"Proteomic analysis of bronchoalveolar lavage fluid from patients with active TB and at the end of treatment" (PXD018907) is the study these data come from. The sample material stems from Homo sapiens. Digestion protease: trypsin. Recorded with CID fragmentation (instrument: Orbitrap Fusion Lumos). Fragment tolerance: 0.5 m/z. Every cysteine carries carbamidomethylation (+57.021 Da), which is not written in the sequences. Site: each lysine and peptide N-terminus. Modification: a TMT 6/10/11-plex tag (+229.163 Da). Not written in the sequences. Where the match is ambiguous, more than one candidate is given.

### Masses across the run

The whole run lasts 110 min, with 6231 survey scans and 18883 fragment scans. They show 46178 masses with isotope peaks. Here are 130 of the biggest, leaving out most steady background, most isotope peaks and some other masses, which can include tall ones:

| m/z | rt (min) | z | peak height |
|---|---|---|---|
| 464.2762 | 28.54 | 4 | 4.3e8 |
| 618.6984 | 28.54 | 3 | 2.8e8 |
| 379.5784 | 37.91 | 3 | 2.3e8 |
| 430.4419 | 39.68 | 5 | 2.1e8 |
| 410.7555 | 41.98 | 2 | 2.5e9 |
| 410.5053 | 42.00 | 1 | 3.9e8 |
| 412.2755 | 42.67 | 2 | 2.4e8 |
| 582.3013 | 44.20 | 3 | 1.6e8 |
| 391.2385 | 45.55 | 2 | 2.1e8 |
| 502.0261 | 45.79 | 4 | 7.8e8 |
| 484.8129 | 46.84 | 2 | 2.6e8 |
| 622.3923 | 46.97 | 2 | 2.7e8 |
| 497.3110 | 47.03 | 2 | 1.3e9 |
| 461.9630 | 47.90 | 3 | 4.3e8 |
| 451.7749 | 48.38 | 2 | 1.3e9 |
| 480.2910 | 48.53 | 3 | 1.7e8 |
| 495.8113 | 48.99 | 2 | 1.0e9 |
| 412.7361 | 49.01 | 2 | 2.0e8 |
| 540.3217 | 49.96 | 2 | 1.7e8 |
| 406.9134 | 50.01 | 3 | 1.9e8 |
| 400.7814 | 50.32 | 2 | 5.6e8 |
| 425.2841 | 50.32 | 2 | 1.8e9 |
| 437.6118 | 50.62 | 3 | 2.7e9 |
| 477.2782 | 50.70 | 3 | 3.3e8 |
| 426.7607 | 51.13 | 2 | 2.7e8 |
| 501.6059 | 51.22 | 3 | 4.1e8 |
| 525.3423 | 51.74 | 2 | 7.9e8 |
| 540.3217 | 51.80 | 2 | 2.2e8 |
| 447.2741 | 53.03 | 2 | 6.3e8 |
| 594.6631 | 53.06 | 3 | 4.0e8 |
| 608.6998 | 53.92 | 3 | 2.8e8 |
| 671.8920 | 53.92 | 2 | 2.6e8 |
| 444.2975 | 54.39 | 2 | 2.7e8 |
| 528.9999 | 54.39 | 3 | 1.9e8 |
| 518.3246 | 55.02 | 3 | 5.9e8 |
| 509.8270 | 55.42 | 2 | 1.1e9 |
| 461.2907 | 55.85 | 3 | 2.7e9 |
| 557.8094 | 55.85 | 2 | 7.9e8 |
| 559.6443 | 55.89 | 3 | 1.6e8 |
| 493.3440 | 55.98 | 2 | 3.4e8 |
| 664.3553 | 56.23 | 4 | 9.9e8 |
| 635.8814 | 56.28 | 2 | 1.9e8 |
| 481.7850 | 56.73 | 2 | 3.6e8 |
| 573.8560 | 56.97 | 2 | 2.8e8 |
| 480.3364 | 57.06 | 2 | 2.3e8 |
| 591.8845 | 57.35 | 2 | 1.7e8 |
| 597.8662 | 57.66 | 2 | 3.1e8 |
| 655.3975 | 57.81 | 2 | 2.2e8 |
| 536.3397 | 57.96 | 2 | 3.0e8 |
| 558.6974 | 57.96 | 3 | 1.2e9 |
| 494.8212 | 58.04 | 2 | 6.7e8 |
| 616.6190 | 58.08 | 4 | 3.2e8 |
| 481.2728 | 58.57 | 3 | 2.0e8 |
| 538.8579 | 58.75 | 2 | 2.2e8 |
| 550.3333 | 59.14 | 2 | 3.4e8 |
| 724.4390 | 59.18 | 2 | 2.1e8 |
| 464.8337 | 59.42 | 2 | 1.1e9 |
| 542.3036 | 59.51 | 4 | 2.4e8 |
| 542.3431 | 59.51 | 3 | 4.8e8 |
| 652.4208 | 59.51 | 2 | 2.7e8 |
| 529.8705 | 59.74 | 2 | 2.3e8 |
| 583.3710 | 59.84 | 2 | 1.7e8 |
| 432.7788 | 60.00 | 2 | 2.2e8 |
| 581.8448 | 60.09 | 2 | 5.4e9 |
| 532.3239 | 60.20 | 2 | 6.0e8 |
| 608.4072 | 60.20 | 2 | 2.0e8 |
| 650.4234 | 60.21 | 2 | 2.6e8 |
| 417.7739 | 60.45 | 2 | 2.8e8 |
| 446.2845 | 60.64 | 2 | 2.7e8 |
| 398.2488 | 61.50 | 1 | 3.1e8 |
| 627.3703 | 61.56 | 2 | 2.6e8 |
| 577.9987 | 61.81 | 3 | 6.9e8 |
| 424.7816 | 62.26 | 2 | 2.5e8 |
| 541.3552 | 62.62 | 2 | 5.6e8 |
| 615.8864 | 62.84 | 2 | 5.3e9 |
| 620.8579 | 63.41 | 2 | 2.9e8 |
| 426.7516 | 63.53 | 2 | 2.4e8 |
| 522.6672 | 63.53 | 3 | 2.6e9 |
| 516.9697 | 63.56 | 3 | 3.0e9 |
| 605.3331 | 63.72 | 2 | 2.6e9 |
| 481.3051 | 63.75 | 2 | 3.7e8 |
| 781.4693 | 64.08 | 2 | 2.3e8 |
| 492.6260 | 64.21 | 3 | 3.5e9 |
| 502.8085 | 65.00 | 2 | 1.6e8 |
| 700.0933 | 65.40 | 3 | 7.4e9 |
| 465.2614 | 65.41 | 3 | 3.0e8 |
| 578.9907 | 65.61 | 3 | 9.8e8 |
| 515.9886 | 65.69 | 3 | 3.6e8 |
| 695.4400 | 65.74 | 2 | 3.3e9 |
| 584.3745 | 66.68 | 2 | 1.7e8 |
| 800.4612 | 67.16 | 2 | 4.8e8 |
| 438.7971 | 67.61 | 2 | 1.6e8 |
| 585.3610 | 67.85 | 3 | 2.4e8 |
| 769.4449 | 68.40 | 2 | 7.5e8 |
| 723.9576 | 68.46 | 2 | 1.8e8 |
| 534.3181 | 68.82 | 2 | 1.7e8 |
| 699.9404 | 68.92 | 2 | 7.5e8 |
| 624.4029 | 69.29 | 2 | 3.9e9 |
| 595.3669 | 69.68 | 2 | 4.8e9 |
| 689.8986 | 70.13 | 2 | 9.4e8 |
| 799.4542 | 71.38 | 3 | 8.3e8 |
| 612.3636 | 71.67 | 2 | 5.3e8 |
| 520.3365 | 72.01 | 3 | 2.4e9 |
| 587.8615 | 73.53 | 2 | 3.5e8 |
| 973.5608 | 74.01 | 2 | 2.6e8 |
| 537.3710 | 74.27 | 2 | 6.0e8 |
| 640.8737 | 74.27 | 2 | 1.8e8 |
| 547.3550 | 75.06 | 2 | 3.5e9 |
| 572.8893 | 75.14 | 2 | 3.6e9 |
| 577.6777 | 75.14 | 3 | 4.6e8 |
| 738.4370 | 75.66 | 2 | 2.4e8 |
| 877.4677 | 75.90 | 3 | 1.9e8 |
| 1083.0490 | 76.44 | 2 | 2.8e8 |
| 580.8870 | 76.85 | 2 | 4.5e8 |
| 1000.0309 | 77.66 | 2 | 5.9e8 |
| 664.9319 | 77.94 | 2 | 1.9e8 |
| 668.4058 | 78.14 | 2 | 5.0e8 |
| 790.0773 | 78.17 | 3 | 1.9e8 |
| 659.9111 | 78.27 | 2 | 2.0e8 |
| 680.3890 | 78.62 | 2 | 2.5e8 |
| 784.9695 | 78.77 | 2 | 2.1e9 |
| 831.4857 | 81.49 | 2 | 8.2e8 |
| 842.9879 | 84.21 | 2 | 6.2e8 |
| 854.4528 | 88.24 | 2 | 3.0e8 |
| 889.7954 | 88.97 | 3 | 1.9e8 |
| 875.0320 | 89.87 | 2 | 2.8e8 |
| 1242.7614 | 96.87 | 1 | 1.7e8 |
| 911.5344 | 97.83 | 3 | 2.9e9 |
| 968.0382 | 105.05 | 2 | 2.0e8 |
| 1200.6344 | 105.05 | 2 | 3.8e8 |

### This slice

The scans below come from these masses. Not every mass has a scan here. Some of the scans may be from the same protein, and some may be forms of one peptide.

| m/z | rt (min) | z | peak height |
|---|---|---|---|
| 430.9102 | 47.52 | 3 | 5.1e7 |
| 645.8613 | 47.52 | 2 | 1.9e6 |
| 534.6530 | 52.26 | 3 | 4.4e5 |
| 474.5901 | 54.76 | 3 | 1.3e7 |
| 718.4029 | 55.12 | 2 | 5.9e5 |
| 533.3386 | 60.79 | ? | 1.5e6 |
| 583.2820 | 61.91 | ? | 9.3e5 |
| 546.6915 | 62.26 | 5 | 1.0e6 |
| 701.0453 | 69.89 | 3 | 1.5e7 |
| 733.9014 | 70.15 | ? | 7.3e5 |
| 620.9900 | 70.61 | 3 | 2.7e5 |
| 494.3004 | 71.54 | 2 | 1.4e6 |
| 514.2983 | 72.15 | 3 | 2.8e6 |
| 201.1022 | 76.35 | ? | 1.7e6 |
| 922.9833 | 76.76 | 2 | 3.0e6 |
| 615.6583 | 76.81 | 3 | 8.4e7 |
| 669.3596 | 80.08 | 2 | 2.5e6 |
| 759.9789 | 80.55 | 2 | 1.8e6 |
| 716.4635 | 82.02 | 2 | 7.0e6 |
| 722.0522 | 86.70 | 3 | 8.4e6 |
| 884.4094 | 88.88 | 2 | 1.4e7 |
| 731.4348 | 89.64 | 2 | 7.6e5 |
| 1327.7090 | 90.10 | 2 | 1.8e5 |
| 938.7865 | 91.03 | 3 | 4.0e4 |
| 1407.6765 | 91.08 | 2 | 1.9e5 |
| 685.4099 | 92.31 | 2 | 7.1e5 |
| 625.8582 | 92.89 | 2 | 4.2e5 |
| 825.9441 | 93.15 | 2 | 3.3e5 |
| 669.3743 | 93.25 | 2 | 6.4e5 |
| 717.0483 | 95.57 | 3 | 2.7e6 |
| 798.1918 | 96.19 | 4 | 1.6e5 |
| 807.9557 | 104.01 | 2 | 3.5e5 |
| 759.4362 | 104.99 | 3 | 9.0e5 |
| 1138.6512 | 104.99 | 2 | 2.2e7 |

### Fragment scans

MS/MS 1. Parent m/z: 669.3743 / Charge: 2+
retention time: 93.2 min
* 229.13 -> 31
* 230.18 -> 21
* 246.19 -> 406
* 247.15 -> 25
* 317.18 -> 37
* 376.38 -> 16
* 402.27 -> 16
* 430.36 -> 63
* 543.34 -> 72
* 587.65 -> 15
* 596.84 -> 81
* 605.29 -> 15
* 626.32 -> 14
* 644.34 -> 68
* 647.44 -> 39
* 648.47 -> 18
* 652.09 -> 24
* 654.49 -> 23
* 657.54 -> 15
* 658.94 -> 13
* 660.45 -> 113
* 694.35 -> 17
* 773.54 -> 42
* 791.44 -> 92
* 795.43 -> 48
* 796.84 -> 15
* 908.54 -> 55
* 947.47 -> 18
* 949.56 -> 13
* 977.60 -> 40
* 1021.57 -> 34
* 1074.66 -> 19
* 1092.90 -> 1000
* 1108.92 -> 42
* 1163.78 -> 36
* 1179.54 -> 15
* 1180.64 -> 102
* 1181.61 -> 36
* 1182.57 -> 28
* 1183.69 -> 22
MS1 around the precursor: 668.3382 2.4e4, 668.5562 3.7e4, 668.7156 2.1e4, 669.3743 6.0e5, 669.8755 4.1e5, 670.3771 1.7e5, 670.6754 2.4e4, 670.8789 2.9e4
Ions assigned:
mz,ion
246.19,y2
795.43,y6
908.54,y7
1021.57,y8
317.18,b1
430.36,b2
543.34,b3
644.34,b4
791.44,b5
977.60,b6
1163.78,b8
229.13,y2-NH3
773.54,b5-H2O
660.45,parent-H2O²⁺
Putative peptide: SILTFWDAR
Posterior probability: 0.99
Source protein: Alpha-amylase 1A (AMY1A, P0DUB6) (or a close relative)

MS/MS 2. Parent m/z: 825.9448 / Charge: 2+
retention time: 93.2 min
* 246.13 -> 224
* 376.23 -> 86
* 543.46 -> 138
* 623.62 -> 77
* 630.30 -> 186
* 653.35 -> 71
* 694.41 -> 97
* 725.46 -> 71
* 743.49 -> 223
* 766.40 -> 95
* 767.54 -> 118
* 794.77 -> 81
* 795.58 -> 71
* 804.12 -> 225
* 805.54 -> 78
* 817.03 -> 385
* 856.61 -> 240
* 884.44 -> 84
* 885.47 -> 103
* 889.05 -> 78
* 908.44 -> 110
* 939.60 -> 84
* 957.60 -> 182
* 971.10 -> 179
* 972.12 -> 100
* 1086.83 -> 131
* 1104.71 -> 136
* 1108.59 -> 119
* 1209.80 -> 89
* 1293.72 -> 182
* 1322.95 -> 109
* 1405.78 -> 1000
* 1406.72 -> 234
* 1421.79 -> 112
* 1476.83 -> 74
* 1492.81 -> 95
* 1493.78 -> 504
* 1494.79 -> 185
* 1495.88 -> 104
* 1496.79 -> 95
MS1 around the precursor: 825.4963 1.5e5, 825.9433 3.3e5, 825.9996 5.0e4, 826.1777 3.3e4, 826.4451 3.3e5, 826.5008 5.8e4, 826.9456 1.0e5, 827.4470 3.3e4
Against scan 1, this peptide measures about 313.14 Da heavier. Recurring here: scan 1's y2 and y7. Moved by the same mass: that scan's b1 to 630.30 (b6 here), b2 to 743.49 (b7 here), b3 to 856.61 (b8 here), b4 to 957.60 (b9 here), b5 to 1104.71 (b10 here).
Ions assigned:
mz,ion
246.13,y2
694.41,y5
908.44,y7
1108.59,y9
1293.72,y12
543.46,b5
630.30,b6
743.49,b7
856.61,b8
957.60,b9
1104.71,b10
1405.78,b12
1476.83,b13
725.46,b7-H2O
939.60,b9-H2O
817.03,parent-H2O²⁺
1406.72,b12+i
Putative peptide: GAGGASILTFWDAR
Posterior probability: 0.99
Source protein: Alpha-amylase 1A (AMY1A, P0DUB6) (or a close relative)

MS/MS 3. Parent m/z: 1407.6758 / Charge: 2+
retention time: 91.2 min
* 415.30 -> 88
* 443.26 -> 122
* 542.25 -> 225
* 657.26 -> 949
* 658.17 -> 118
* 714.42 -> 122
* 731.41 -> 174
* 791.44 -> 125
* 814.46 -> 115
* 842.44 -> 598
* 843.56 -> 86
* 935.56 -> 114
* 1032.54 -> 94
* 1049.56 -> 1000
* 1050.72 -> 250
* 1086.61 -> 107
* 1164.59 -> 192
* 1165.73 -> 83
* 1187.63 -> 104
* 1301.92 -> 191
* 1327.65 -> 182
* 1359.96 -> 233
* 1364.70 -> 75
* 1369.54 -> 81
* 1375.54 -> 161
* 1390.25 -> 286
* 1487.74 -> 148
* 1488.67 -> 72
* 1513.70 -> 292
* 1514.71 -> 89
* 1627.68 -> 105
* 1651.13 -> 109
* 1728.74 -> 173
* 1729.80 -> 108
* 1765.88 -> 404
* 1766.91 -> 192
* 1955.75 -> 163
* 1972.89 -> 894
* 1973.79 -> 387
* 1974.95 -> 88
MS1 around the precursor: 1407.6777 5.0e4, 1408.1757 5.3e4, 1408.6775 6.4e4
Ions assigned:
mz,ion
791.44,y7
935.56,y9
1049.56,y10
1164.59,y11
1327.65,y12
1513.70,y13
1627.68,y14
1728.74,y15
1972.89,y17
443.26,b2
542.25,b3
657.26,b4
714.42,b5
842.44,b6
1086.61,b8
1187.63,b9
1487.74,b11
1765.88,b13
1032.54,y10-NH3
415.30,a2
814.46,a6 or y14²⁺
658.17,b4+i
843.56,b6+i
1050.72,y10+i
1165.73,y11+i
1488.67,b11+i
1514.71,y13+i
1729.80,y15+i
1766.91,b13+i
1973.79,y17+i
Putative peptide: NVVDGQPFTNWYDNGSNQVAFGR
Posterior probability: 0.99
Source protein: Alpha-amylase 1A (AMY1A, P0DUB6) (or a close relative)

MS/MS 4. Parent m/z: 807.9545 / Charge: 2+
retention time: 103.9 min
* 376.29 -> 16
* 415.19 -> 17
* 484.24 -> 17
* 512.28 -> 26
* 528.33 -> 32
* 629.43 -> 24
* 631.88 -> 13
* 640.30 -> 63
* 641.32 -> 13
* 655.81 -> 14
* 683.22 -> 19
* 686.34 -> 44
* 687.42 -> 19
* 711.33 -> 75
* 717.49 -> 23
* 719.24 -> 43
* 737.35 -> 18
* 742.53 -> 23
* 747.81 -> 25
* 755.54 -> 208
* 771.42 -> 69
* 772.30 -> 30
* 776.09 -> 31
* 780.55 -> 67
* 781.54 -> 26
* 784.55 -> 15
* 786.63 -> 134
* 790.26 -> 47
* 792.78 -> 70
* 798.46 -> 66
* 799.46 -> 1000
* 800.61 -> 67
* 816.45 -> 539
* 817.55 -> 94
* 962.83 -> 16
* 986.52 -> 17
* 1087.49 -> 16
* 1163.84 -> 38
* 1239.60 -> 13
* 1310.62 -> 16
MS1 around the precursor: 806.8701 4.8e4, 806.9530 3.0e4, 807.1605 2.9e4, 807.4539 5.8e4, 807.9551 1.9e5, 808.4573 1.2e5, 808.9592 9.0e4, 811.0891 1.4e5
Ions assigned:
mz,ion
719.24,y7
816.45,y8
528.33,b3
629.43,b4
686.34,b5
1163.84,b10
798.46,y8-H2O
771.42,a6
687.42,b5+i
817.55,y8+i
Putative peptide: NALTGLPPGLFQAS
Posterior probability: 0.99
Source protein: Leucine-rich alpha-2-glycoprotein (LRG1, P02750)

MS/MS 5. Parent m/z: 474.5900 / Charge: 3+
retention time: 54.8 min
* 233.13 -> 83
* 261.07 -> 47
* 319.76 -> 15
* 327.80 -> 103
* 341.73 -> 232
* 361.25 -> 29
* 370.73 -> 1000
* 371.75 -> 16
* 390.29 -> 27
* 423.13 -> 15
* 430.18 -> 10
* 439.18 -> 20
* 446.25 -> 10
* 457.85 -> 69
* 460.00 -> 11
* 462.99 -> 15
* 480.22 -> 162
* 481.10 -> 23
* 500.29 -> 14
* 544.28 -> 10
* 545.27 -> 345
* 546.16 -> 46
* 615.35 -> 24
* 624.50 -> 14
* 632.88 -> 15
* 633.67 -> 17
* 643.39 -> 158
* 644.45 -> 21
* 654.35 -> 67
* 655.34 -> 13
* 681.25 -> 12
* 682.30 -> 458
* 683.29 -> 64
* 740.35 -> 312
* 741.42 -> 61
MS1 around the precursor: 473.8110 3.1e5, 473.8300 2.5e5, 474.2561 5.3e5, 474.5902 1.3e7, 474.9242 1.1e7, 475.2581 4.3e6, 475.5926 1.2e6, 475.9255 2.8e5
Ions assigned:
mz,ion
480.22,y4
643.39,y5
740.35,y6
370.73,y6²⁺
439.18,y7²⁺
361.25,b1
545.27,b3
682.30,b4
341.73,b4²⁺
390.29,b5²⁺
615.35,b9-H2O²⁺
654.35,a4
481.10,y4+i
546.16,b3+i
644.45,y5+i
683.29,b4+i
741.42,y6+i
Putative peptide: MLAHPYGFTR
Posterior probability: 0.99
Source protein: Alpha-amylase 1A (AMY1A, P0DUB6) (or a close relative)

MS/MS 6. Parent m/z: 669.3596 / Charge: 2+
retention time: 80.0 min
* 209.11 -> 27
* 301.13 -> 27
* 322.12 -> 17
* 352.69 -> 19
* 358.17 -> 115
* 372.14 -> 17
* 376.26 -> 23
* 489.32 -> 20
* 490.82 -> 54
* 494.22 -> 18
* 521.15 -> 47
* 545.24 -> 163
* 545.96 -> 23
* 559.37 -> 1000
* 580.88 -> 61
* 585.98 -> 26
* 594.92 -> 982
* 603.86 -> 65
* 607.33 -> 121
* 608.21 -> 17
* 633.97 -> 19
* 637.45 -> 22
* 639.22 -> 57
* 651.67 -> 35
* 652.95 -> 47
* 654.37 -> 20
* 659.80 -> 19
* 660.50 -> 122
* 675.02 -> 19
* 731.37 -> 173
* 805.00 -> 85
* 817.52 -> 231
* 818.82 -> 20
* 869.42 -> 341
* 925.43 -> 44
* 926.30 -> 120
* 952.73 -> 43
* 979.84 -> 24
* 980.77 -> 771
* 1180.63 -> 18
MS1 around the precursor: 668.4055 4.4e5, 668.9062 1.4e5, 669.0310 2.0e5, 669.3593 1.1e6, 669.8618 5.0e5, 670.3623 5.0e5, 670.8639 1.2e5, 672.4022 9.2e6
Ions assigned:
mz,ion
358.17,y3
521.15,y4
731.37,y6
607.33,b3
817.52,b5
980.77,b6
559.37,b7²⁺
594.92,b8²⁺
660.50,parent-H2O²⁺
608.21,b3+i
Putative peptide: YTLPLYHAM
Posterior probability: 0.99
Source protein: Aminopeptidase B (RNPEP, Q9H4A4)

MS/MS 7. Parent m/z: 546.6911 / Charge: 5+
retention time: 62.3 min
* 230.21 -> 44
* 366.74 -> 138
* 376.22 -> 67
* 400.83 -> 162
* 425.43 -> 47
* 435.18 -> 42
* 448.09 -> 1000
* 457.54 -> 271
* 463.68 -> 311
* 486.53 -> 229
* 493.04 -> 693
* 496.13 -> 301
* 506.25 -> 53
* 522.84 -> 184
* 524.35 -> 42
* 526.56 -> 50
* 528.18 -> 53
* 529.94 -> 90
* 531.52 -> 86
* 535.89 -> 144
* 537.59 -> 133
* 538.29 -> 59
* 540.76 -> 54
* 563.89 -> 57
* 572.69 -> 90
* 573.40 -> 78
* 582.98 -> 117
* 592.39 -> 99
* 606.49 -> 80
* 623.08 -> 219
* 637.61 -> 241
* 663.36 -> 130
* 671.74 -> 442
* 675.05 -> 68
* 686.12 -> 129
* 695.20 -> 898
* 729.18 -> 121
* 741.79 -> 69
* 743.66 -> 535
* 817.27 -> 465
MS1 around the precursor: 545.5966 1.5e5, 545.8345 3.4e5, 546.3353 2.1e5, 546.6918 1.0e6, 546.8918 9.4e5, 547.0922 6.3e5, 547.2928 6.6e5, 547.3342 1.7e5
Ions assigned:
mz,ion
376.22,y1
592.39,y3
663.36,y4
400.83,y5²⁺
457.54,y6²⁺
493.04,y7²⁺
623.08,y9²⁺
671.74,y10²⁺
448.09,y10³⁺
729.18,y11²⁺
486.53,y11³⁺
537.59,b8²⁺
572.69,b9²⁺
637.61,b10²⁺
695.20,b11²⁺
743.66,b12²⁺
817.27,b13²⁺
686.12,b11-H2O²⁺
Putative peptide: AHFSISNSAEDPFIAIHAESK
Posterior probability: 0.99
Source protein: Alpha-amylase 1A (AMY1A, P0DUB6) (or a close relative)

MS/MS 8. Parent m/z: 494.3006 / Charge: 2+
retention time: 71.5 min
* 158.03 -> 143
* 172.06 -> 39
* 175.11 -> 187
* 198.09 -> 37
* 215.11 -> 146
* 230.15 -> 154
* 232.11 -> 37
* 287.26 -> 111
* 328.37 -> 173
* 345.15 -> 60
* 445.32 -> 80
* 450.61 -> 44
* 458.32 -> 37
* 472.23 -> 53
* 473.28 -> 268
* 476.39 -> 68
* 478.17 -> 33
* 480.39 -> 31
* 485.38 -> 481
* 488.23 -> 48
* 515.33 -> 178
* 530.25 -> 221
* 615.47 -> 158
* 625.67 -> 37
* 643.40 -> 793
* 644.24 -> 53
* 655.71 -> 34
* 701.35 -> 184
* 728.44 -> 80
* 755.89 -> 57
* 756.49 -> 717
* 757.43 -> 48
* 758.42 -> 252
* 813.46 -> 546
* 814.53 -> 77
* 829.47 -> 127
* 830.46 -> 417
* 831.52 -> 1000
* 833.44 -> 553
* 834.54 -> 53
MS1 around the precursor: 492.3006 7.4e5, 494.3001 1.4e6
Ions assigned:
mz,ion
175.11,y1
232.11,y2
345.15,y3
458.32,y4
230.15,y4²⁺
515.33,y5
701.35,y6
287.26,b1
473.28,b2
530.25,b3
643.40,b4
756.49,b5
813.46,b6
158.03,y1-NH3
215.11,y2-NH3
445.32,a2
728.44,a5
485.38,parent-H2O²⁺
644.24,b4+i
757.43,b5+i
814.53,b6+i
Putative peptide: GWGLLGR
Posterior probability: 0.99
Source protein: Neutrophil elastase (ELANE, P08246)

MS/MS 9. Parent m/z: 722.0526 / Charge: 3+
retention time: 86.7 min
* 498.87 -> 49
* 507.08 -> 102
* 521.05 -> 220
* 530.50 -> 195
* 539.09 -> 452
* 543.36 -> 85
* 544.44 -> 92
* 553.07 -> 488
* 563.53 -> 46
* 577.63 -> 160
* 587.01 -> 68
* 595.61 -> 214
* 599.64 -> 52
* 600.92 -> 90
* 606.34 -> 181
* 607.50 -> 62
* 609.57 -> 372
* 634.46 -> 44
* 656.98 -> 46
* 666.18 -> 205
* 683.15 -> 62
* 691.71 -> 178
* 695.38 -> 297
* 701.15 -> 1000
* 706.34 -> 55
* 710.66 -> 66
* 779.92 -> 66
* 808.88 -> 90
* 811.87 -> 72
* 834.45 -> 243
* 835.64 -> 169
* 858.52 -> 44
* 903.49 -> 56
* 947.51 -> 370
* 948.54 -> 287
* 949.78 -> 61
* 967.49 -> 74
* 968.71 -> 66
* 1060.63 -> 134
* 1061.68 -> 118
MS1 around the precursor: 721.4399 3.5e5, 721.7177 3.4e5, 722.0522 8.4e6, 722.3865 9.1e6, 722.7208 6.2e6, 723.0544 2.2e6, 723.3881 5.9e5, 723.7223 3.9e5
Ions assigned:
mz,ion
606.34,y6
834.45,y8
947.51,y9
1060.63,y10
599.64,y11²⁺
811.87,y14²⁺
543.36,b3
706.34,b4
967.49,b6
553.07,b7²⁺
609.57,b8²⁺
666.18,b9²⁺
779.92,b11²⁺
808.88,b12²⁺
607.50,y6+i
835.64,y8+i
948.54,y9+i
Putative peptide: IAEYM[+15.9949]NHLIDIGVAGFR
Posterior probability: 0.99
Source protein: Alpha-amylase 1A (AMY1A, P0DUB6) (or a close relative)

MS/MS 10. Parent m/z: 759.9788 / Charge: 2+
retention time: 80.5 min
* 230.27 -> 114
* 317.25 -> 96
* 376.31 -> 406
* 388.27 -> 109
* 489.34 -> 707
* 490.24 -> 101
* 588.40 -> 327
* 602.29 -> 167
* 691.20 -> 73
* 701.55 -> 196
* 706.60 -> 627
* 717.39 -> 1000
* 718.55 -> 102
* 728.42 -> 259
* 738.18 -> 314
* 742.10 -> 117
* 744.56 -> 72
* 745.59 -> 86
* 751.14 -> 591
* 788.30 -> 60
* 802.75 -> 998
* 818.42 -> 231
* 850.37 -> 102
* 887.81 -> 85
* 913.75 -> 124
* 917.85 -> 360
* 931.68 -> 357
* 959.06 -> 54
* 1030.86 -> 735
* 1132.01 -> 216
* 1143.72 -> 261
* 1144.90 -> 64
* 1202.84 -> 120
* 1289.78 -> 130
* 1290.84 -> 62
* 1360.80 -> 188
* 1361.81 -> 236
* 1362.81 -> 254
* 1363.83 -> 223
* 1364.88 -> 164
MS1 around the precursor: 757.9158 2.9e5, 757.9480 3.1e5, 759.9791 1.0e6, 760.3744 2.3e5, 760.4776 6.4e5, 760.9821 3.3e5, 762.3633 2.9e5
Ions assigned:
mz,ion
376.31,y1
588.40,y3
701.55,y4
802.75,y5
917.85,y6
1030.86,y7
1132.01,y8
1202.84,y9
317.25,b1
388.27,b2
602.29,b4
717.39,b5
818.42,b6
931.68,b7
1143.72,b9
913.75,b7-H2O
489.34,b3 or y2
751.14,parent-H2O²⁺
718.55,b5+i
1144.90,b9+i
Putative peptide: SATLDTLVLK
Posterior probability: 0.99
Source protein: Leucine-rich alpha-2-glycoprotein (LRG1, P02750)

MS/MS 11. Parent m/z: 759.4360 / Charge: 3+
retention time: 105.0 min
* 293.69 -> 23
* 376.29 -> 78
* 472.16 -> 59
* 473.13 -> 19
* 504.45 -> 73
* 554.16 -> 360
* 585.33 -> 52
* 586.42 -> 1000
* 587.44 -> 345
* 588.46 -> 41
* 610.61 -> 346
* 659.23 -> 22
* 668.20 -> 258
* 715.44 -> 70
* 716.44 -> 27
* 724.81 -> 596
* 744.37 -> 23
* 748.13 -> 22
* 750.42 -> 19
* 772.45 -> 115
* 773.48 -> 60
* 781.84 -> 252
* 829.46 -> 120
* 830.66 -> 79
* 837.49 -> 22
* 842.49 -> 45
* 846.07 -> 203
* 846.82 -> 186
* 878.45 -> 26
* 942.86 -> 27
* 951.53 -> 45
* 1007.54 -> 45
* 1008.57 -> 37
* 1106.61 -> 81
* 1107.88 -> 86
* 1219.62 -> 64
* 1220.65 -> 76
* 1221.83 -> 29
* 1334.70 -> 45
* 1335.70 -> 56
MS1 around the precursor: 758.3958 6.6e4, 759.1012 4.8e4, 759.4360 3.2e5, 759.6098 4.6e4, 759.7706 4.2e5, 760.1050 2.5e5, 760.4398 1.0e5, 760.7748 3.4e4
Ions assigned:
mz,ion
376.29,y1
586.42,y3
293.69,y3²⁺
715.44,y4
772.45,y5
829.46,y6
750.42,b4
878.45,b5
1007.54,b6
1106.61,b7
1219.62,b8
610.61,b8²⁺
1334.70,b9
668.20,b9²⁺
724.81,b10²⁺
781.84,b12²⁺
846.07,b13²⁺
716.44,y4+i
773.48,y5+i
830.66,y6+i
Putative peptide: PFIYQEVIDLGGEPIK
Posterior probability: 0.99
Source protein: Alpha-amylase 1A (AMY1A, P0DUB6) (or a close relative)

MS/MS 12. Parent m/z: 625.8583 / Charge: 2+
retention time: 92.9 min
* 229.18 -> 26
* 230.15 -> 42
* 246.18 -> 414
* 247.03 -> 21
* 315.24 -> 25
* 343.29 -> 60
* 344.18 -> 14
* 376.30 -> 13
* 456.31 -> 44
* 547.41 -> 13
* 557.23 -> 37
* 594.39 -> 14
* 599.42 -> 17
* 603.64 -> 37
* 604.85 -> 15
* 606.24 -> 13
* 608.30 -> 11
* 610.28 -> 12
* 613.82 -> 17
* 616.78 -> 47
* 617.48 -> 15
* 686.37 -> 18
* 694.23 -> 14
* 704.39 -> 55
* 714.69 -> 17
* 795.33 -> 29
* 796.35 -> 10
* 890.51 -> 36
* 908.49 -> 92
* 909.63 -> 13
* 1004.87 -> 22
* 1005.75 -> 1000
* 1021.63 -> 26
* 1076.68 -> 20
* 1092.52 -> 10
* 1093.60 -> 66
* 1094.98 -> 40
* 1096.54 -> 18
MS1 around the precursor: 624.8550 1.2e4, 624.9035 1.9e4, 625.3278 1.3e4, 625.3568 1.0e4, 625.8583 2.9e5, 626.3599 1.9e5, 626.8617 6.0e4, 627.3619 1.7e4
Compared with scan 1, the neutral mass is about 87.03 Da lighter. Recurring here: scan 1's y2, y6 and y7. Moved by the same mass: that scan's b2 to 343.29 (b1 here), b3 to 456.31 (b2 here), b5 to 704.39 (b4 here).
Ions assigned:
mz,ion
246.18,y2
795.33,y6
908.49,y7
343.29,b1
456.31,b2
704.39,b4
1005.75,b6
229.18,y2-NH3
315.24,a1
616.78,parent-H2O²⁺
796.35,y6+i
909.63,y7+i
Putative peptide: ILTFWDAR
Posterior probability: 0.99
Source protein: Alpha-amylase 1A (AMY1A, P0DUB6) (or a close relative)

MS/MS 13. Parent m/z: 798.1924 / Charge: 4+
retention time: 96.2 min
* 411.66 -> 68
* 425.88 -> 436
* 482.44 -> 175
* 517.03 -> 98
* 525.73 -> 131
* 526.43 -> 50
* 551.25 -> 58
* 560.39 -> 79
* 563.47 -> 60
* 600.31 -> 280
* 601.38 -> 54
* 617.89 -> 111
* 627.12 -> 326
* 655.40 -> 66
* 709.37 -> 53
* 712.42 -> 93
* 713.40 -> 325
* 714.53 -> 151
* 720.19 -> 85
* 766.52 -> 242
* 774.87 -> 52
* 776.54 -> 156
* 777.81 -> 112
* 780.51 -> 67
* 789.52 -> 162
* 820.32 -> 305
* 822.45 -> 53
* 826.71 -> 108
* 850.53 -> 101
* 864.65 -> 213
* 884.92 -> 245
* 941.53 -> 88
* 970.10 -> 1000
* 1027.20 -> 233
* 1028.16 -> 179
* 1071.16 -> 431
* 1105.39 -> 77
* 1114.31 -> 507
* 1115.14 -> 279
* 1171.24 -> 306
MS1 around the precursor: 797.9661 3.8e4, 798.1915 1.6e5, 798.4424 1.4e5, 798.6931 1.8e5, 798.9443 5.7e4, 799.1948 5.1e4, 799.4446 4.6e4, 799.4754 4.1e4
Ions assigned:
mz,ion
709.37,y6
563.47,y9²⁺
720.19,y12²⁺
884.92,y15²⁺
1027.20,y18²⁺
1114.31,y20²⁺
826.71,y22³⁺
600.31,b3
713.40,b4
850.53,b5
425.88,b5²⁺
482.44,b6²⁺
525.73,b7²⁺
627.12,b9²⁺
655.40,b10²⁺
822.45,a5
776.54,y13²⁺ or b12²⁺
820.32,y14²⁺ or b13²⁺
601.38,b3+i
714.53,b4+i
Putative peptide: LQELHLSSN[+0.9840]GLESLSPEFLRPVPQLR
Posterior probability: 0.55
Next best: something else (0.45)
Source protein: Leucine-rich alpha-2-glycoprotein (LRG1, P02750), if the peptide is right

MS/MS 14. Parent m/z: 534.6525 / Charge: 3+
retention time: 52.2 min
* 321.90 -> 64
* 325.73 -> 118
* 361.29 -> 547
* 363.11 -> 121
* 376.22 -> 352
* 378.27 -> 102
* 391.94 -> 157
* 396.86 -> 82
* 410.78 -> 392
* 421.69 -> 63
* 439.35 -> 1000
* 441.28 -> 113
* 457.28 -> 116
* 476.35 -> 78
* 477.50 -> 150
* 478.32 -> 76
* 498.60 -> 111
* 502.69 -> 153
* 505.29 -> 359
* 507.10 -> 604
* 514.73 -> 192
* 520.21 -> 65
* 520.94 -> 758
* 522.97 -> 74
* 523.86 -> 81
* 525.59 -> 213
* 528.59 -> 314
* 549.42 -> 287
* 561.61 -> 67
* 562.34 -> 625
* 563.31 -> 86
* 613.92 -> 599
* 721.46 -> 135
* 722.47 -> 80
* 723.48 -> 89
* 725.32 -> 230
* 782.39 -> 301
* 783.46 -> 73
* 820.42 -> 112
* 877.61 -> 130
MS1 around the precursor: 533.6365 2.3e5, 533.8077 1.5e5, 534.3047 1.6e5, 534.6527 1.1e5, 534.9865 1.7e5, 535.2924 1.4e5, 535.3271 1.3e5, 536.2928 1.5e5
Ions assigned:
mz,ion
376.22,y1
505.29,y2
562.34,y3
725.32,y4
363.11,y4²⁺
782.39,y5
391.94,y5²⁺
441.28,y6²⁺
325.73,b4²⁺
721.46,b5
361.29,b5²⁺
820.42,b6
410.78,b6²⁺
877.61,b7
439.35,b7²⁺
520.94,b8²⁺
549.42,b9²⁺
613.92,b10²⁺
528.59,parent-H2O³⁺
563.31,y3+i
722.47,b5+i
783.46,y5+i
Putative peptide: HAVLAVGYGEK
Posterior probability: 0.99
Source protein: Pro-cathepsin H (CTSH, P09668)

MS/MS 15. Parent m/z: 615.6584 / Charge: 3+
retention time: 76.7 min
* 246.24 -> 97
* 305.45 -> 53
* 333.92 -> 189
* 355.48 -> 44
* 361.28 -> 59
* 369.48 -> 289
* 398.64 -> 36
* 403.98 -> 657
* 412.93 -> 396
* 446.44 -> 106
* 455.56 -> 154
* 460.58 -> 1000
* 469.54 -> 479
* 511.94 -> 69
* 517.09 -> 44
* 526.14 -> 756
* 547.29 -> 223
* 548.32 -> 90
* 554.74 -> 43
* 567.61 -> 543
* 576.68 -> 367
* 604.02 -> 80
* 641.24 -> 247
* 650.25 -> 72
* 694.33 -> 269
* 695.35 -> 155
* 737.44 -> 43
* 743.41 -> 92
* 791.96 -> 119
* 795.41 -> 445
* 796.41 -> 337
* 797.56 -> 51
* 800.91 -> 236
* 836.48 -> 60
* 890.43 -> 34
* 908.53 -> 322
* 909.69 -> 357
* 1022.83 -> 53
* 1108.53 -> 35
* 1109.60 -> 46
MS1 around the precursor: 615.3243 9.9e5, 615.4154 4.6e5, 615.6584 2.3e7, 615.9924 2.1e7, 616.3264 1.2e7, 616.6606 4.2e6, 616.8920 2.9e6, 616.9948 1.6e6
Compared with scan 2, the neutral mass is about 194.08 Da heavier. Shared peaks include that scan's y2, y5, y7 and y9. Moved by the same mass: that scan's b5 to 737.44 (b7 here).
Ions assigned:
mz,ion
246.24,y2
361.28,y3
547.29,y4
694.33,y5
795.41,y6
908.53,y7
1108.53,y9
554.74,y9²⁺
305.45,b5²⁺
333.92,b6²⁺
737.44,b7
369.48,b7²⁺
412.93,b8²⁺
469.54,b9²⁺
526.14,b10²⁺
576.68,b11²⁺
890.43,y7-H2O
403.98,b8-H2O²⁺
567.61,b11-H2O²⁺
548.32,y4+i
695.35,y5+i
Putative peptide: GHGAGGASILTFWDAR
Posterior probability: 0.99
Source protein: Alpha-amylase 1A (AMY1A, P0DUB6) (or a close relative)

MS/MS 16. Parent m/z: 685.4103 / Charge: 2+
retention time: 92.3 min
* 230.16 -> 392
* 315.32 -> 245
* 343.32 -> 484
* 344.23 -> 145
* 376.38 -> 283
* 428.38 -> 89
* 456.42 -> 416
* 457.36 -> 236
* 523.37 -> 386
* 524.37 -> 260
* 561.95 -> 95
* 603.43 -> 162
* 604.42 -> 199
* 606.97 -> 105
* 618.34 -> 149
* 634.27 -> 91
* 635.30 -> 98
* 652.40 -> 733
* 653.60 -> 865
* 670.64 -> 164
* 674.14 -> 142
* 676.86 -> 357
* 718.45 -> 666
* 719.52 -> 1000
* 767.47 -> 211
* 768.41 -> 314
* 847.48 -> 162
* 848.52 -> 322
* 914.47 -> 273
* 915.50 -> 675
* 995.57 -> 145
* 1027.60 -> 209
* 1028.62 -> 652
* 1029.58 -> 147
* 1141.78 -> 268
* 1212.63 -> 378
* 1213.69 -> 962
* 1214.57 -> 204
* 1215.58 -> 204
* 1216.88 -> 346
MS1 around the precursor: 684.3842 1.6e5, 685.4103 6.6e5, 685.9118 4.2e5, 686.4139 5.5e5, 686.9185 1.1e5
Ions assigned:
mz,ion
376.38,y1
523.37,y2
652.40,y3
767.47,y4
914.47,y5
1027.60,y6
343.32,b1
456.42,b2
603.43,b3
718.45,b4
847.48,b5
635.30,y3-NH3
315.32,a1
428.38,a2
676.86,parent-H2O²⁺
Putative peptide: LLFDEFK
Posterior probability: 0.99
Source protein: Pirin (PIR, O00625)

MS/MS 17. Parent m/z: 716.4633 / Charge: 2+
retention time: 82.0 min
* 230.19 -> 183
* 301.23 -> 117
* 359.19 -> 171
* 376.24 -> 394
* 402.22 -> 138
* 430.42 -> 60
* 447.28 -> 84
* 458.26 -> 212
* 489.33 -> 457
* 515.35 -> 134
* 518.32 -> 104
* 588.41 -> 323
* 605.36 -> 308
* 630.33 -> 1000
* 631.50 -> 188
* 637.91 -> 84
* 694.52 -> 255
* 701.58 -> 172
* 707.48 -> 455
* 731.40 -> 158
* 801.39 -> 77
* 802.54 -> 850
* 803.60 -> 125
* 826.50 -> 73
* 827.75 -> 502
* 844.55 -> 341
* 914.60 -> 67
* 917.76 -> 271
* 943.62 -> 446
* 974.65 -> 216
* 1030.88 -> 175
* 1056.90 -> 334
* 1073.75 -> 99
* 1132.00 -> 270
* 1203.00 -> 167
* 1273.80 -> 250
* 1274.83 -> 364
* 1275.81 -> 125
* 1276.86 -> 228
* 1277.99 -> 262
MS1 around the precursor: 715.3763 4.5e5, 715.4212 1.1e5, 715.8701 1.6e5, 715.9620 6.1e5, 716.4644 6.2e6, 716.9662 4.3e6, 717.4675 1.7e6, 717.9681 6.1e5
Compared with scan 10, this peptide measures about 87.03 Da lighter. The peaks in common include that scan's y1, y3, y4, y5, y6, y7 and y8. Moved by the same mass: scan 10's b2 to 301.23 (b1 here), b4 to 515.35 (b3 here), b5 to 630.33 (b4 here), b6 to 731.40 (b5 here), b7 to 844.55 (b6 here).
Ions assigned:
mz,ion
376.24,y1
489.33,y2
588.41,y3
701.58,y4
802.54,y5
917.76,y6
1030.88,y7
1132.00,y8
301.23,b1
402.22,b2
515.35,b3
630.33,b4
731.40,b5
844.55,b6
943.62,b7
1056.90,b8
359.19,y1-NH3
826.50,b6-H2O
707.48,parent-H2O²⁺
631.50,b4+i
803.60,y5+i
Putative peptide: ATLDTLVLK
Posterior probability: 0.99
Source protein: Leucine-rich alpha-2-glycoprotein (LRG1, P02750)

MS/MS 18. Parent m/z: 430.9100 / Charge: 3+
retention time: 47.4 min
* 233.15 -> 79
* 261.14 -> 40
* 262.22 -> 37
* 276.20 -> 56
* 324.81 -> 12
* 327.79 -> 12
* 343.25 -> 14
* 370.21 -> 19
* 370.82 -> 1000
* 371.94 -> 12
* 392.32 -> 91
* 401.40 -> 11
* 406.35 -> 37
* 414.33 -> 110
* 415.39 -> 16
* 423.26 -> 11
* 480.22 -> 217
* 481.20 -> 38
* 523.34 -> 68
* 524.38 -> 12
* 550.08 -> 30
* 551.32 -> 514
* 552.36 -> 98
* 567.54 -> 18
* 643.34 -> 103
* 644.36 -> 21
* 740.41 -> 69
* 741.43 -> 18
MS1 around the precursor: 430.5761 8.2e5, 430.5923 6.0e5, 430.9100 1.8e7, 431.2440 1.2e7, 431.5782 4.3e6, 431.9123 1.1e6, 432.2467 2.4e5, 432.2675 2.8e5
Against scan 5, this peptide measures about 131.04 Da lighter. Recurring here: that scan's y4, y5, y6 and y6²⁺. Moved by the same mass: scan 5's b3 to 414.33 (b2 here), b4 to 551.32 (b3 here).
Ions assigned:
mz,ion
276.20,y2
480.22,y4
643.34,y5
740.41,y6
370.82,y6²⁺
343.25,b1
414.33,b2
551.32,b3
523.34,a3
415.39,b2+i
481.20,y4+i
552.36,b3+i
644.36,y5+i
741.43,y6+i
Putative peptide: LAHPYGFTR
Posterior probability: 0.99
Source protein: Alpha-amylase 1A (AMY1A, P0DUB6) (or a close relative)

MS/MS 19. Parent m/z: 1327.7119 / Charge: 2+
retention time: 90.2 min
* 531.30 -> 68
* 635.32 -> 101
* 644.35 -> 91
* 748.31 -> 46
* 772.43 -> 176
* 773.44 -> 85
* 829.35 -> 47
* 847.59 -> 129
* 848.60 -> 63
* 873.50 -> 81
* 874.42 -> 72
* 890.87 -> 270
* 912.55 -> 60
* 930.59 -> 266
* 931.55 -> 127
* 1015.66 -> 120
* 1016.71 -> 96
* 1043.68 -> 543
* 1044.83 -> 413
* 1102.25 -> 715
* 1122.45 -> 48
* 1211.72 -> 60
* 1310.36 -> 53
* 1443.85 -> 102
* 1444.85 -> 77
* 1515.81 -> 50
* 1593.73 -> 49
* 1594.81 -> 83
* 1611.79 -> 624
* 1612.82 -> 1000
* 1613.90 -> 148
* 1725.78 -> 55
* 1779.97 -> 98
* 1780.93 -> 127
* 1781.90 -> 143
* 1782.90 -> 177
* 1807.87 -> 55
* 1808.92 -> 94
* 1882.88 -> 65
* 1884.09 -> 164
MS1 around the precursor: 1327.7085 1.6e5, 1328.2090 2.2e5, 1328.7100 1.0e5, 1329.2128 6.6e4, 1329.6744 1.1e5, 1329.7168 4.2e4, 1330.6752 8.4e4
Ions assigned:
mz,ion
635.32,y4
748.31,y5
847.59,y6
1122.45,y8
1443.85,y11
1611.79,y13
1781.90,y15
1882.88,y16
644.35,b4
772.43,b5
873.50,b6
930.59,b7
1043.68,b8
1211.72,b10
1807.87,b15
1593.73,y13-H2O
1594.81,y13-NH3
912.55,b7-H2O
1515.81,b13-NH3
1015.66,a8
1779.97,a15
773.44,b5+i
848.60,y6+i
931.55,b7+i
1044.83,b8+i
1444.85,y11+i
1782.90,y15+i
Putative peptide: SLTLQTGLPAGTYCDVISGDK
Posterior probability: 0.99
Source protein: Alpha-amylase 1A (AMY1A, P0DUB6) (or a close relative)

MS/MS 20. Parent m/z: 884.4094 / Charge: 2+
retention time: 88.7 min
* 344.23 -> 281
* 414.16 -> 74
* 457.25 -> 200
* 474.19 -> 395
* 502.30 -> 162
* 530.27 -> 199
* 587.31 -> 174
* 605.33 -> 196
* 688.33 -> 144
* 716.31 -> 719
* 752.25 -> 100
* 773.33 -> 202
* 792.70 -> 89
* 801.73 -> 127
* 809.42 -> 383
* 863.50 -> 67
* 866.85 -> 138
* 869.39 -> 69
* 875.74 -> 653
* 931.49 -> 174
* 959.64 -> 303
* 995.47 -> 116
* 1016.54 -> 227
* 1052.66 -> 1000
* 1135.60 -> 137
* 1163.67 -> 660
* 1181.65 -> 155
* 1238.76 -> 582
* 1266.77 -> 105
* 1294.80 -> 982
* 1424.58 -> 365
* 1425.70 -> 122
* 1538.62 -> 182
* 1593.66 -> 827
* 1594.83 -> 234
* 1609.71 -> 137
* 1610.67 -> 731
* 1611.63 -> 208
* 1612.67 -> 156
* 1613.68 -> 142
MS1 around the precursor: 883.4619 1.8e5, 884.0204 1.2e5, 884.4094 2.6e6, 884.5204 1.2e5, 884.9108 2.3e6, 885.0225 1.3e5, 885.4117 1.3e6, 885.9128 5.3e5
Ions assigned:
mz,ion
474.19,y4
605.33,y5
752.25,y6
809.42,y7
995.47,y8
1052.66,y9
1181.65,y10
1238.76,y11
1424.58,y12
344.23,b1
530.27,b2
587.31,b3
716.31,b4
773.33,b5
959.64,b6
1016.54,b7
1163.67,b8
1294.80,b9
1593.66,b12
457.25,y4-NH3
502.30,a2
688.33,a4
931.49,a6
1135.60,a8
875.74,parent-H2O²⁺
1425.70,y12+i
1594.83,b12+i
Putative peptide: NWGEGWGFMPSDR
Posterior probability: 0.99
Source protein: Alpha-amylase 1A (AMY1A, P0DUB6) (or a close relative)

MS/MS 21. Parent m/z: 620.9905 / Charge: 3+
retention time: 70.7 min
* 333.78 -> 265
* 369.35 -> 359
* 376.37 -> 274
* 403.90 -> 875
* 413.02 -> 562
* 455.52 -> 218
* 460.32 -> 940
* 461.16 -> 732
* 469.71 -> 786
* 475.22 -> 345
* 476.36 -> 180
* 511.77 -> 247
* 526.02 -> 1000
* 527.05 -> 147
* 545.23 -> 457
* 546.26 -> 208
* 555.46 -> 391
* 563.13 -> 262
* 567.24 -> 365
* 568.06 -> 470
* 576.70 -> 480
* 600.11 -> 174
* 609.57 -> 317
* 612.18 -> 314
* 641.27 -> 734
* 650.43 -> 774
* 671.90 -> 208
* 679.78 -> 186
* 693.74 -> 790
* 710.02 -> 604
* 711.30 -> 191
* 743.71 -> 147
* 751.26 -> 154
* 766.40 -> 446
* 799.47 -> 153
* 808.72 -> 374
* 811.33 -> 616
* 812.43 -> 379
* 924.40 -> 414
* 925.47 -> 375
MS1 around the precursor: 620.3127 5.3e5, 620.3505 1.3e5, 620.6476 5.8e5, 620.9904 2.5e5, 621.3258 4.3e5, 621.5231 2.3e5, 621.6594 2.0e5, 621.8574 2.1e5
Against scan 15, this peptide measures about 16.00 Da heavier. Recurring here: that scan's b6²⁺, b7²⁺, b8²⁺, b9²⁺, b10²⁺ and b11²⁺. Moved by the same mass: scan 15's y4 to 563.13, y6 to 811.33, y7 to 924.40.
Ions assigned:
mz,ion
563.13,y4
811.33,y6
924.40,y7
333.78,b6²⁺
369.35,b7²⁺
413.02,b8²⁺
469.71,b9²⁺
526.02,b10²⁺
576.70,b11²⁺
751.26,b13²⁺
808.72,b14²⁺
799.47,b14-H2O²⁺
812.43,y6+i
Putative peptide: GHGAGGASILTFW[+15.9949]DAR
Posterior probability: 0.75
Next best: something else (0.25)
Source protein: Alpha-amylase 1A (AMY1A, P0DUB6) (or a close relative), if the peptide is right

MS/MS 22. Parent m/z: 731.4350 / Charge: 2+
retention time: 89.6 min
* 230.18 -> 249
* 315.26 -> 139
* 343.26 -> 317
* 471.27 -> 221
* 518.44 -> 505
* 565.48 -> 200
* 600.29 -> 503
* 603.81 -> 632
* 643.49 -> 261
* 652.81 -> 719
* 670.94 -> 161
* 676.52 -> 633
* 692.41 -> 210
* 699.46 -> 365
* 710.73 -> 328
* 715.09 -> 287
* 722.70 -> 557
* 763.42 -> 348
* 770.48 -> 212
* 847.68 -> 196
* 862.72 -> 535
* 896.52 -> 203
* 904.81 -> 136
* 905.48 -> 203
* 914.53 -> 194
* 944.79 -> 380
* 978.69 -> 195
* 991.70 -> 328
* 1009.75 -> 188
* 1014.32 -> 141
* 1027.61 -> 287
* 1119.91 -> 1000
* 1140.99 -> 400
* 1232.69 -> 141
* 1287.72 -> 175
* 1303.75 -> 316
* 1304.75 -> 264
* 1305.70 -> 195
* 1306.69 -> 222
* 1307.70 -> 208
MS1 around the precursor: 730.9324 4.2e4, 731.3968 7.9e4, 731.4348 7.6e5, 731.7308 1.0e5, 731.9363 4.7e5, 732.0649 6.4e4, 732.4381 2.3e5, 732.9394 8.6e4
Ions assigned:
mz,ion
692.41,y6
763.42,y7
862.72,y8
991.70,y9
1119.91,y10
343.26,b1
471.27,b2
600.29,b3
699.46,b4
770.48,b5
914.53,b7
1027.61,b8
1287.72,b10
896.52,b7-H2O
1009.75,b8-H2O
315.26,a1
722.70,parent-H2O²⁺
Putative peptide: IQEVAGSLIFR
Posterior probability: 0.99
Source protein: Resistin (RETN, Q9HD89)

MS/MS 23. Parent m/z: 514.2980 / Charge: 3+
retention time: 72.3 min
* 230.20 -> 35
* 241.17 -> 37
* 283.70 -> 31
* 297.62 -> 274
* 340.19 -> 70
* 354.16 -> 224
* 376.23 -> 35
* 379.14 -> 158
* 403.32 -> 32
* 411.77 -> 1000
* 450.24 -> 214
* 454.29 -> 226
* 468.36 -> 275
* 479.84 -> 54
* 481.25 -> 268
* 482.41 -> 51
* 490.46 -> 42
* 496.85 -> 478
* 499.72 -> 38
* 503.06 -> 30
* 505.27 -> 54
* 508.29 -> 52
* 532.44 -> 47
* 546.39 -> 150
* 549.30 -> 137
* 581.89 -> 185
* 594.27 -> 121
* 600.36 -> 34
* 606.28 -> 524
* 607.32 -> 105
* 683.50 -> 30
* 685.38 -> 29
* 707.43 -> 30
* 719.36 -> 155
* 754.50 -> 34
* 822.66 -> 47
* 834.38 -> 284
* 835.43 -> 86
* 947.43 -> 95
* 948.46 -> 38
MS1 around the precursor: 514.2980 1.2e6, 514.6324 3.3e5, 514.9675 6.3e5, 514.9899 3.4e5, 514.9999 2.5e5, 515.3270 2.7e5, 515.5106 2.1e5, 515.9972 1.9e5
Relative to scan 9, this peptide measures about 623.26 Da lighter. Shared peaks include that scan's y6, y8 and y9. Moved by the same mass, divided by the ion's charge: that scan's b7²⁺ to 241.17 (b2²⁺ here), b8²⁺ to 297.62 (b3²⁺ here), b9²⁺ to 354.16 (b4²⁺ here), b11²⁺ to 468.36 (b6²⁺ here), b12²⁺ to 496.85 (b7²⁺ here).
Ions assigned:
mz,ion
379.14,y3
450.24,y4
549.30,y5
606.28,y6
719.36,y7
834.38,y8
947.43,y9
481.25,b2
241.17,b2²⁺
594.27,b3
297.62,b3²⁺
707.43,b4
354.16,b4²⁺
411.77,b5²⁺
468.36,b6²⁺
496.85,b7²⁺
546.39,b8²⁺
581.89,b9²⁺
508.29,parent-H2O³⁺
482.41,b2+i
607.32,y6+i
835.43,y8+i
948.46,y9+i
Putative peptide: NHLIDIGVAGFR
Posterior probability: 0.99
Source protein: Alpha-amylase 1A (AMY1A, P0DUB6) (or a close relative)

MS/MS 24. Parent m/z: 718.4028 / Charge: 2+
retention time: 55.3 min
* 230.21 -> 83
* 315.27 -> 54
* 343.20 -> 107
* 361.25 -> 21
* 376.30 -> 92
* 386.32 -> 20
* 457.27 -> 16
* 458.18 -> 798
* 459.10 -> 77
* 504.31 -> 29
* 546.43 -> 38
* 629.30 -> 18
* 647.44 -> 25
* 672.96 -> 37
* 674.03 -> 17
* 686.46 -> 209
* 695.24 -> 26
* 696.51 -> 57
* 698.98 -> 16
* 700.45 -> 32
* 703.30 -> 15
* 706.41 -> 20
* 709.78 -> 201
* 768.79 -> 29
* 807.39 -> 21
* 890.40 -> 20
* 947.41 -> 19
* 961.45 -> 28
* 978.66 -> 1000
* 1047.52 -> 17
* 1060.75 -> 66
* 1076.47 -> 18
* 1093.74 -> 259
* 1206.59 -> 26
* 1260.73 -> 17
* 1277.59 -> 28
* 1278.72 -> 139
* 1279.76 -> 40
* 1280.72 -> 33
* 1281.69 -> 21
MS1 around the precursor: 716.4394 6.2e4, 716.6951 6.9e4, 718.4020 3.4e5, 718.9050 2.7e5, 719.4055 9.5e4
Ions assigned:
mz,ion
376.30,y1
546.43,y3
647.44,y4
807.39,y5
978.66,y7
1093.74,y8
343.20,b1
458.18,b2
890.40,b6
947.41,b7
1060.75,b8
961.45,y7-NH3
315.27,a1
709.78,parent-H2O²⁺
459.10,b2+i
Putative peptide: IN[+0.9840]GNCTGIK
Posterior probability: 0.98
Source protein: Alpha-amylase 1A (AMY1A, P0DUB6) (or a close relative)

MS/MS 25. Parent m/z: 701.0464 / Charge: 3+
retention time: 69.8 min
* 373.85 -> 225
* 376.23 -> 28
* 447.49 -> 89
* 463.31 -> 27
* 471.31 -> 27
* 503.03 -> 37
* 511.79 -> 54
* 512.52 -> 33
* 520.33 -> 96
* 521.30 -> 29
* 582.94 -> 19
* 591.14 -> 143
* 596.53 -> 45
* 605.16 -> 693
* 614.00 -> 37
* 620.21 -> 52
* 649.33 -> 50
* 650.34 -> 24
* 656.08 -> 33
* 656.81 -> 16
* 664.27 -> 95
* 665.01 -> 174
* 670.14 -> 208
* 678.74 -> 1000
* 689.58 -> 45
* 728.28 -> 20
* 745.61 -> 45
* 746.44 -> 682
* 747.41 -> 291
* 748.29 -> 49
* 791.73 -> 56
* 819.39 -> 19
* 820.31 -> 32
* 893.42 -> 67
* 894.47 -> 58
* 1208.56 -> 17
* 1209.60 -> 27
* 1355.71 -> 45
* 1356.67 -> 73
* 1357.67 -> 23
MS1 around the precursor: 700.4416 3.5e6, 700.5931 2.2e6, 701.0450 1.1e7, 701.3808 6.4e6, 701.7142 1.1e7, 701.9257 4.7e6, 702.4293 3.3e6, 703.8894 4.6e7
Ions assigned:
mz,ion
376.23,y1
463.31,y2
520.33,y3
649.33,y4
746.44,y5
373.85,y5²⁺
893.42,y6
447.49,y6²⁺
511.79,b7²⁺
1208.56,b8
605.16,b8²⁺
1355.71,b9
678.74,b9²⁺
670.14,b9-NH3²⁺
521.30,y3+i
650.34,y4+i
747.41,y5+i
Putative peptide: LHNLNSNWFPEGSK
Posterior probability: 0.99
Source protein: Alpha-amylase 1A (AMY1A, P0DUB6)

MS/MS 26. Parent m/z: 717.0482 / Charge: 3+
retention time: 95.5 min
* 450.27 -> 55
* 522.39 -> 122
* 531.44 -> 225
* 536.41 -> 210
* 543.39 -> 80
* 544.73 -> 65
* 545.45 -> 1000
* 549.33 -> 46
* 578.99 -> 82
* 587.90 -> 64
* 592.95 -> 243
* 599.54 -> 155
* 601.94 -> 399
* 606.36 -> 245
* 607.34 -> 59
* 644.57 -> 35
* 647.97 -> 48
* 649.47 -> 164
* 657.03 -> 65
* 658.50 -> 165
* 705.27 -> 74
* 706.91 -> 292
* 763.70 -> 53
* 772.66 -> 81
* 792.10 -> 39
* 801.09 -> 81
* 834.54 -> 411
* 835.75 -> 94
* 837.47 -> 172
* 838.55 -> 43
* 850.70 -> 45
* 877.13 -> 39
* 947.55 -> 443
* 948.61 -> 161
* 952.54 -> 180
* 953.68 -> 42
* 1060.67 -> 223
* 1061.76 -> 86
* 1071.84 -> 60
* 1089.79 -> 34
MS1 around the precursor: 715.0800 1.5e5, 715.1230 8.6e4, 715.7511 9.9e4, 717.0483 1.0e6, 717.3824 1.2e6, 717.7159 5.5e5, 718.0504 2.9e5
Against scan 9, this peptide measures about 15.01 Da lighter. The peaks in common include scan 9's b3, y6, y8, y9, y10 and y11²⁺. Shifted by that mass, divided by the ion's charge: that scan's b6 to 952.54, b7²⁺ to 545.45, b8²⁺ to 601.94, b9²⁺ to 658.50, b11²⁺ to 772.66.
Ions assigned:
mz,ion
450.27,y4
549.33,y5
606.36,y6
834.54,y8
947.55,y9
1060.67,y10
599.54,y11²⁺
657.03,y12²⁺
543.39,b3
837.47,b5
952.54,b6
545.45,b7²⁺
601.94,b8²⁺
658.50,b9²⁺
772.66,b11²⁺
801.09,b12²⁺
850.70,b13²⁺
647.97,y12-H2O²⁺
592.95,b8-H2O²⁺
649.47,b9-H2O²⁺
706.91,b10-H2O²⁺
792.10,b12-H2O²⁺
877.13,b14-H2O²⁺
536.41,y14³⁺ or b7-H2O²⁺
607.34,y6+i
838.55,b5+i
948.61,y9+i
953.68,b6+i
1061.76,y10+i
Putative peptide: IAEYMN[+0.9840]HLIDIGVAGFR
Posterior probability: 0.95
Source protein: Alpha-amylase 1A (AMY1A, P0DUB6) (or a close relative)

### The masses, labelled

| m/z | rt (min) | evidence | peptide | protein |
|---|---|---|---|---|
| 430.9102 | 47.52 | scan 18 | LAHPYGFTR | AMY1A (or a close relative) |
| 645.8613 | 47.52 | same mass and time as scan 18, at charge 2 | LAHPYGFTR | AMY1A (or a close relative) |
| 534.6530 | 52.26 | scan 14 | HAVLAVGYGEK | CTSH |
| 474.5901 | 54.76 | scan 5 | MLAHPYGFTR | AMY1A (or a close relative) |
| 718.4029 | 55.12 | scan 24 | IN[+0.9840]GNCTGIK | AMY1A (or a close relative) |
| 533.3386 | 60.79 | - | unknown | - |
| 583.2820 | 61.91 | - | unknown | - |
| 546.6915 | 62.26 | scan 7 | AHFSISNSAEDPFIAIHAESK | AMY1A (or a close relative) |
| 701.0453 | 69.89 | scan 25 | LHNLNSNWFPEGSK | AMY1A |
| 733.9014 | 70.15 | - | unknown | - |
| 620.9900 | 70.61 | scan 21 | GHGAGGASILTFW[+15.9949]DAR (uncertain) | AMY1A (or a close relative), if the peptide is right |
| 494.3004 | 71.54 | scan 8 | GWGLLGR | ELANE |
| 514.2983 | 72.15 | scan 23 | NHLIDIGVAGFR | AMY1A (or a close relative) |
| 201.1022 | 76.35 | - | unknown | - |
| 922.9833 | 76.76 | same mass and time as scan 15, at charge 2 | GHGAGGASILTFWDAR | AMY1A (or a close relative) |
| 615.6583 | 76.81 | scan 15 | GHGAGGASILTFWDAR | AMY1A (or a close relative) |
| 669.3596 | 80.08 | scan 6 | YTLPLYHAM | RNPEP |
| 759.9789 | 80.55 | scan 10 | SATLDTLVLK | LRG1 |
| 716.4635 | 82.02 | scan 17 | ATLDTLVLK | LRG1 |
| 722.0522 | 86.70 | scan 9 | IAEYM[+15.9949]NHLIDIGVAGFR | AMY1A (or a close relative) |
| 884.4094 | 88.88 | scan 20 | NWGEGWGFMPSDR | AMY1A (or a close relative) |
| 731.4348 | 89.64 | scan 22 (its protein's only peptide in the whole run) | IQEVAGSLIFR | RETN (rests on one peptide) |
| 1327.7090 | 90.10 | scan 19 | SLTLQTGLPAGTYCDVISGDK | AMY1A (or a close relative) |
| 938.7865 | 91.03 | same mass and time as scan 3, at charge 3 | NVVDGQPFTNWYDNGSNQVAFGR | AMY1A (or a close relative) |
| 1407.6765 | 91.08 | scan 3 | NVVDGQPFTNWYDNGSNQVAFGR | AMY1A (or a close relative) |
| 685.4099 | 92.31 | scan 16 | LLFDEFK | PIR |
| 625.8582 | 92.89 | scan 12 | ILTFWDAR | AMY1A (or a close relative) |
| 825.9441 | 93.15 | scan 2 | GAGGASILTFWDAR | AMY1A (or a close relative) |
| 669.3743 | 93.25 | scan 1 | SILTFWDAR | AMY1A (or a close relative) |
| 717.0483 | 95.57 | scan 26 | IAEYMN[+0.9840]HLIDIGVAGFR | AMY1A (or a close relative) |
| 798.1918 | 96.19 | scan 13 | LQELHLSSN[+0.9840]GLESLSPEFLRPVPQLR (uncertain) | LRG1, if the peptide is right |
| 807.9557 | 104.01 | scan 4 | NALTGLPPGLFQAS | LRG1 |
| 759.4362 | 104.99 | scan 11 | PFIYQEVIDLGGEPIK | AMY1A (or a close relative) |
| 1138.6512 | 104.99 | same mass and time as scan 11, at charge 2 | PFIYQEVIDLGGEPIK | AMY1A (or a close relative) |

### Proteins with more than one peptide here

- Scans 1, 2, 3, 5, 7, 9, 11, 12, 15, 18, 19, 20, 23, 24, 25 and 26: 15 peptides of Alpha-amylase 1A (AMY1A, P0DUB6). These scans cover residues 194-210, 229-258, 294-306, 319-334, 343-352, 414-436, 452-481 and 490-510 of its 511 residues. 14 of the peptides could also come from a close relative. Scan 21 may belong here too.
- Scans 4, 10 and 17: 3 peptides of Leucine-rich alpha-2-glycoprotein (LRG1, P02750). These scans cover residues 126-148 of its 347 residues. Scan 13 may belong here too.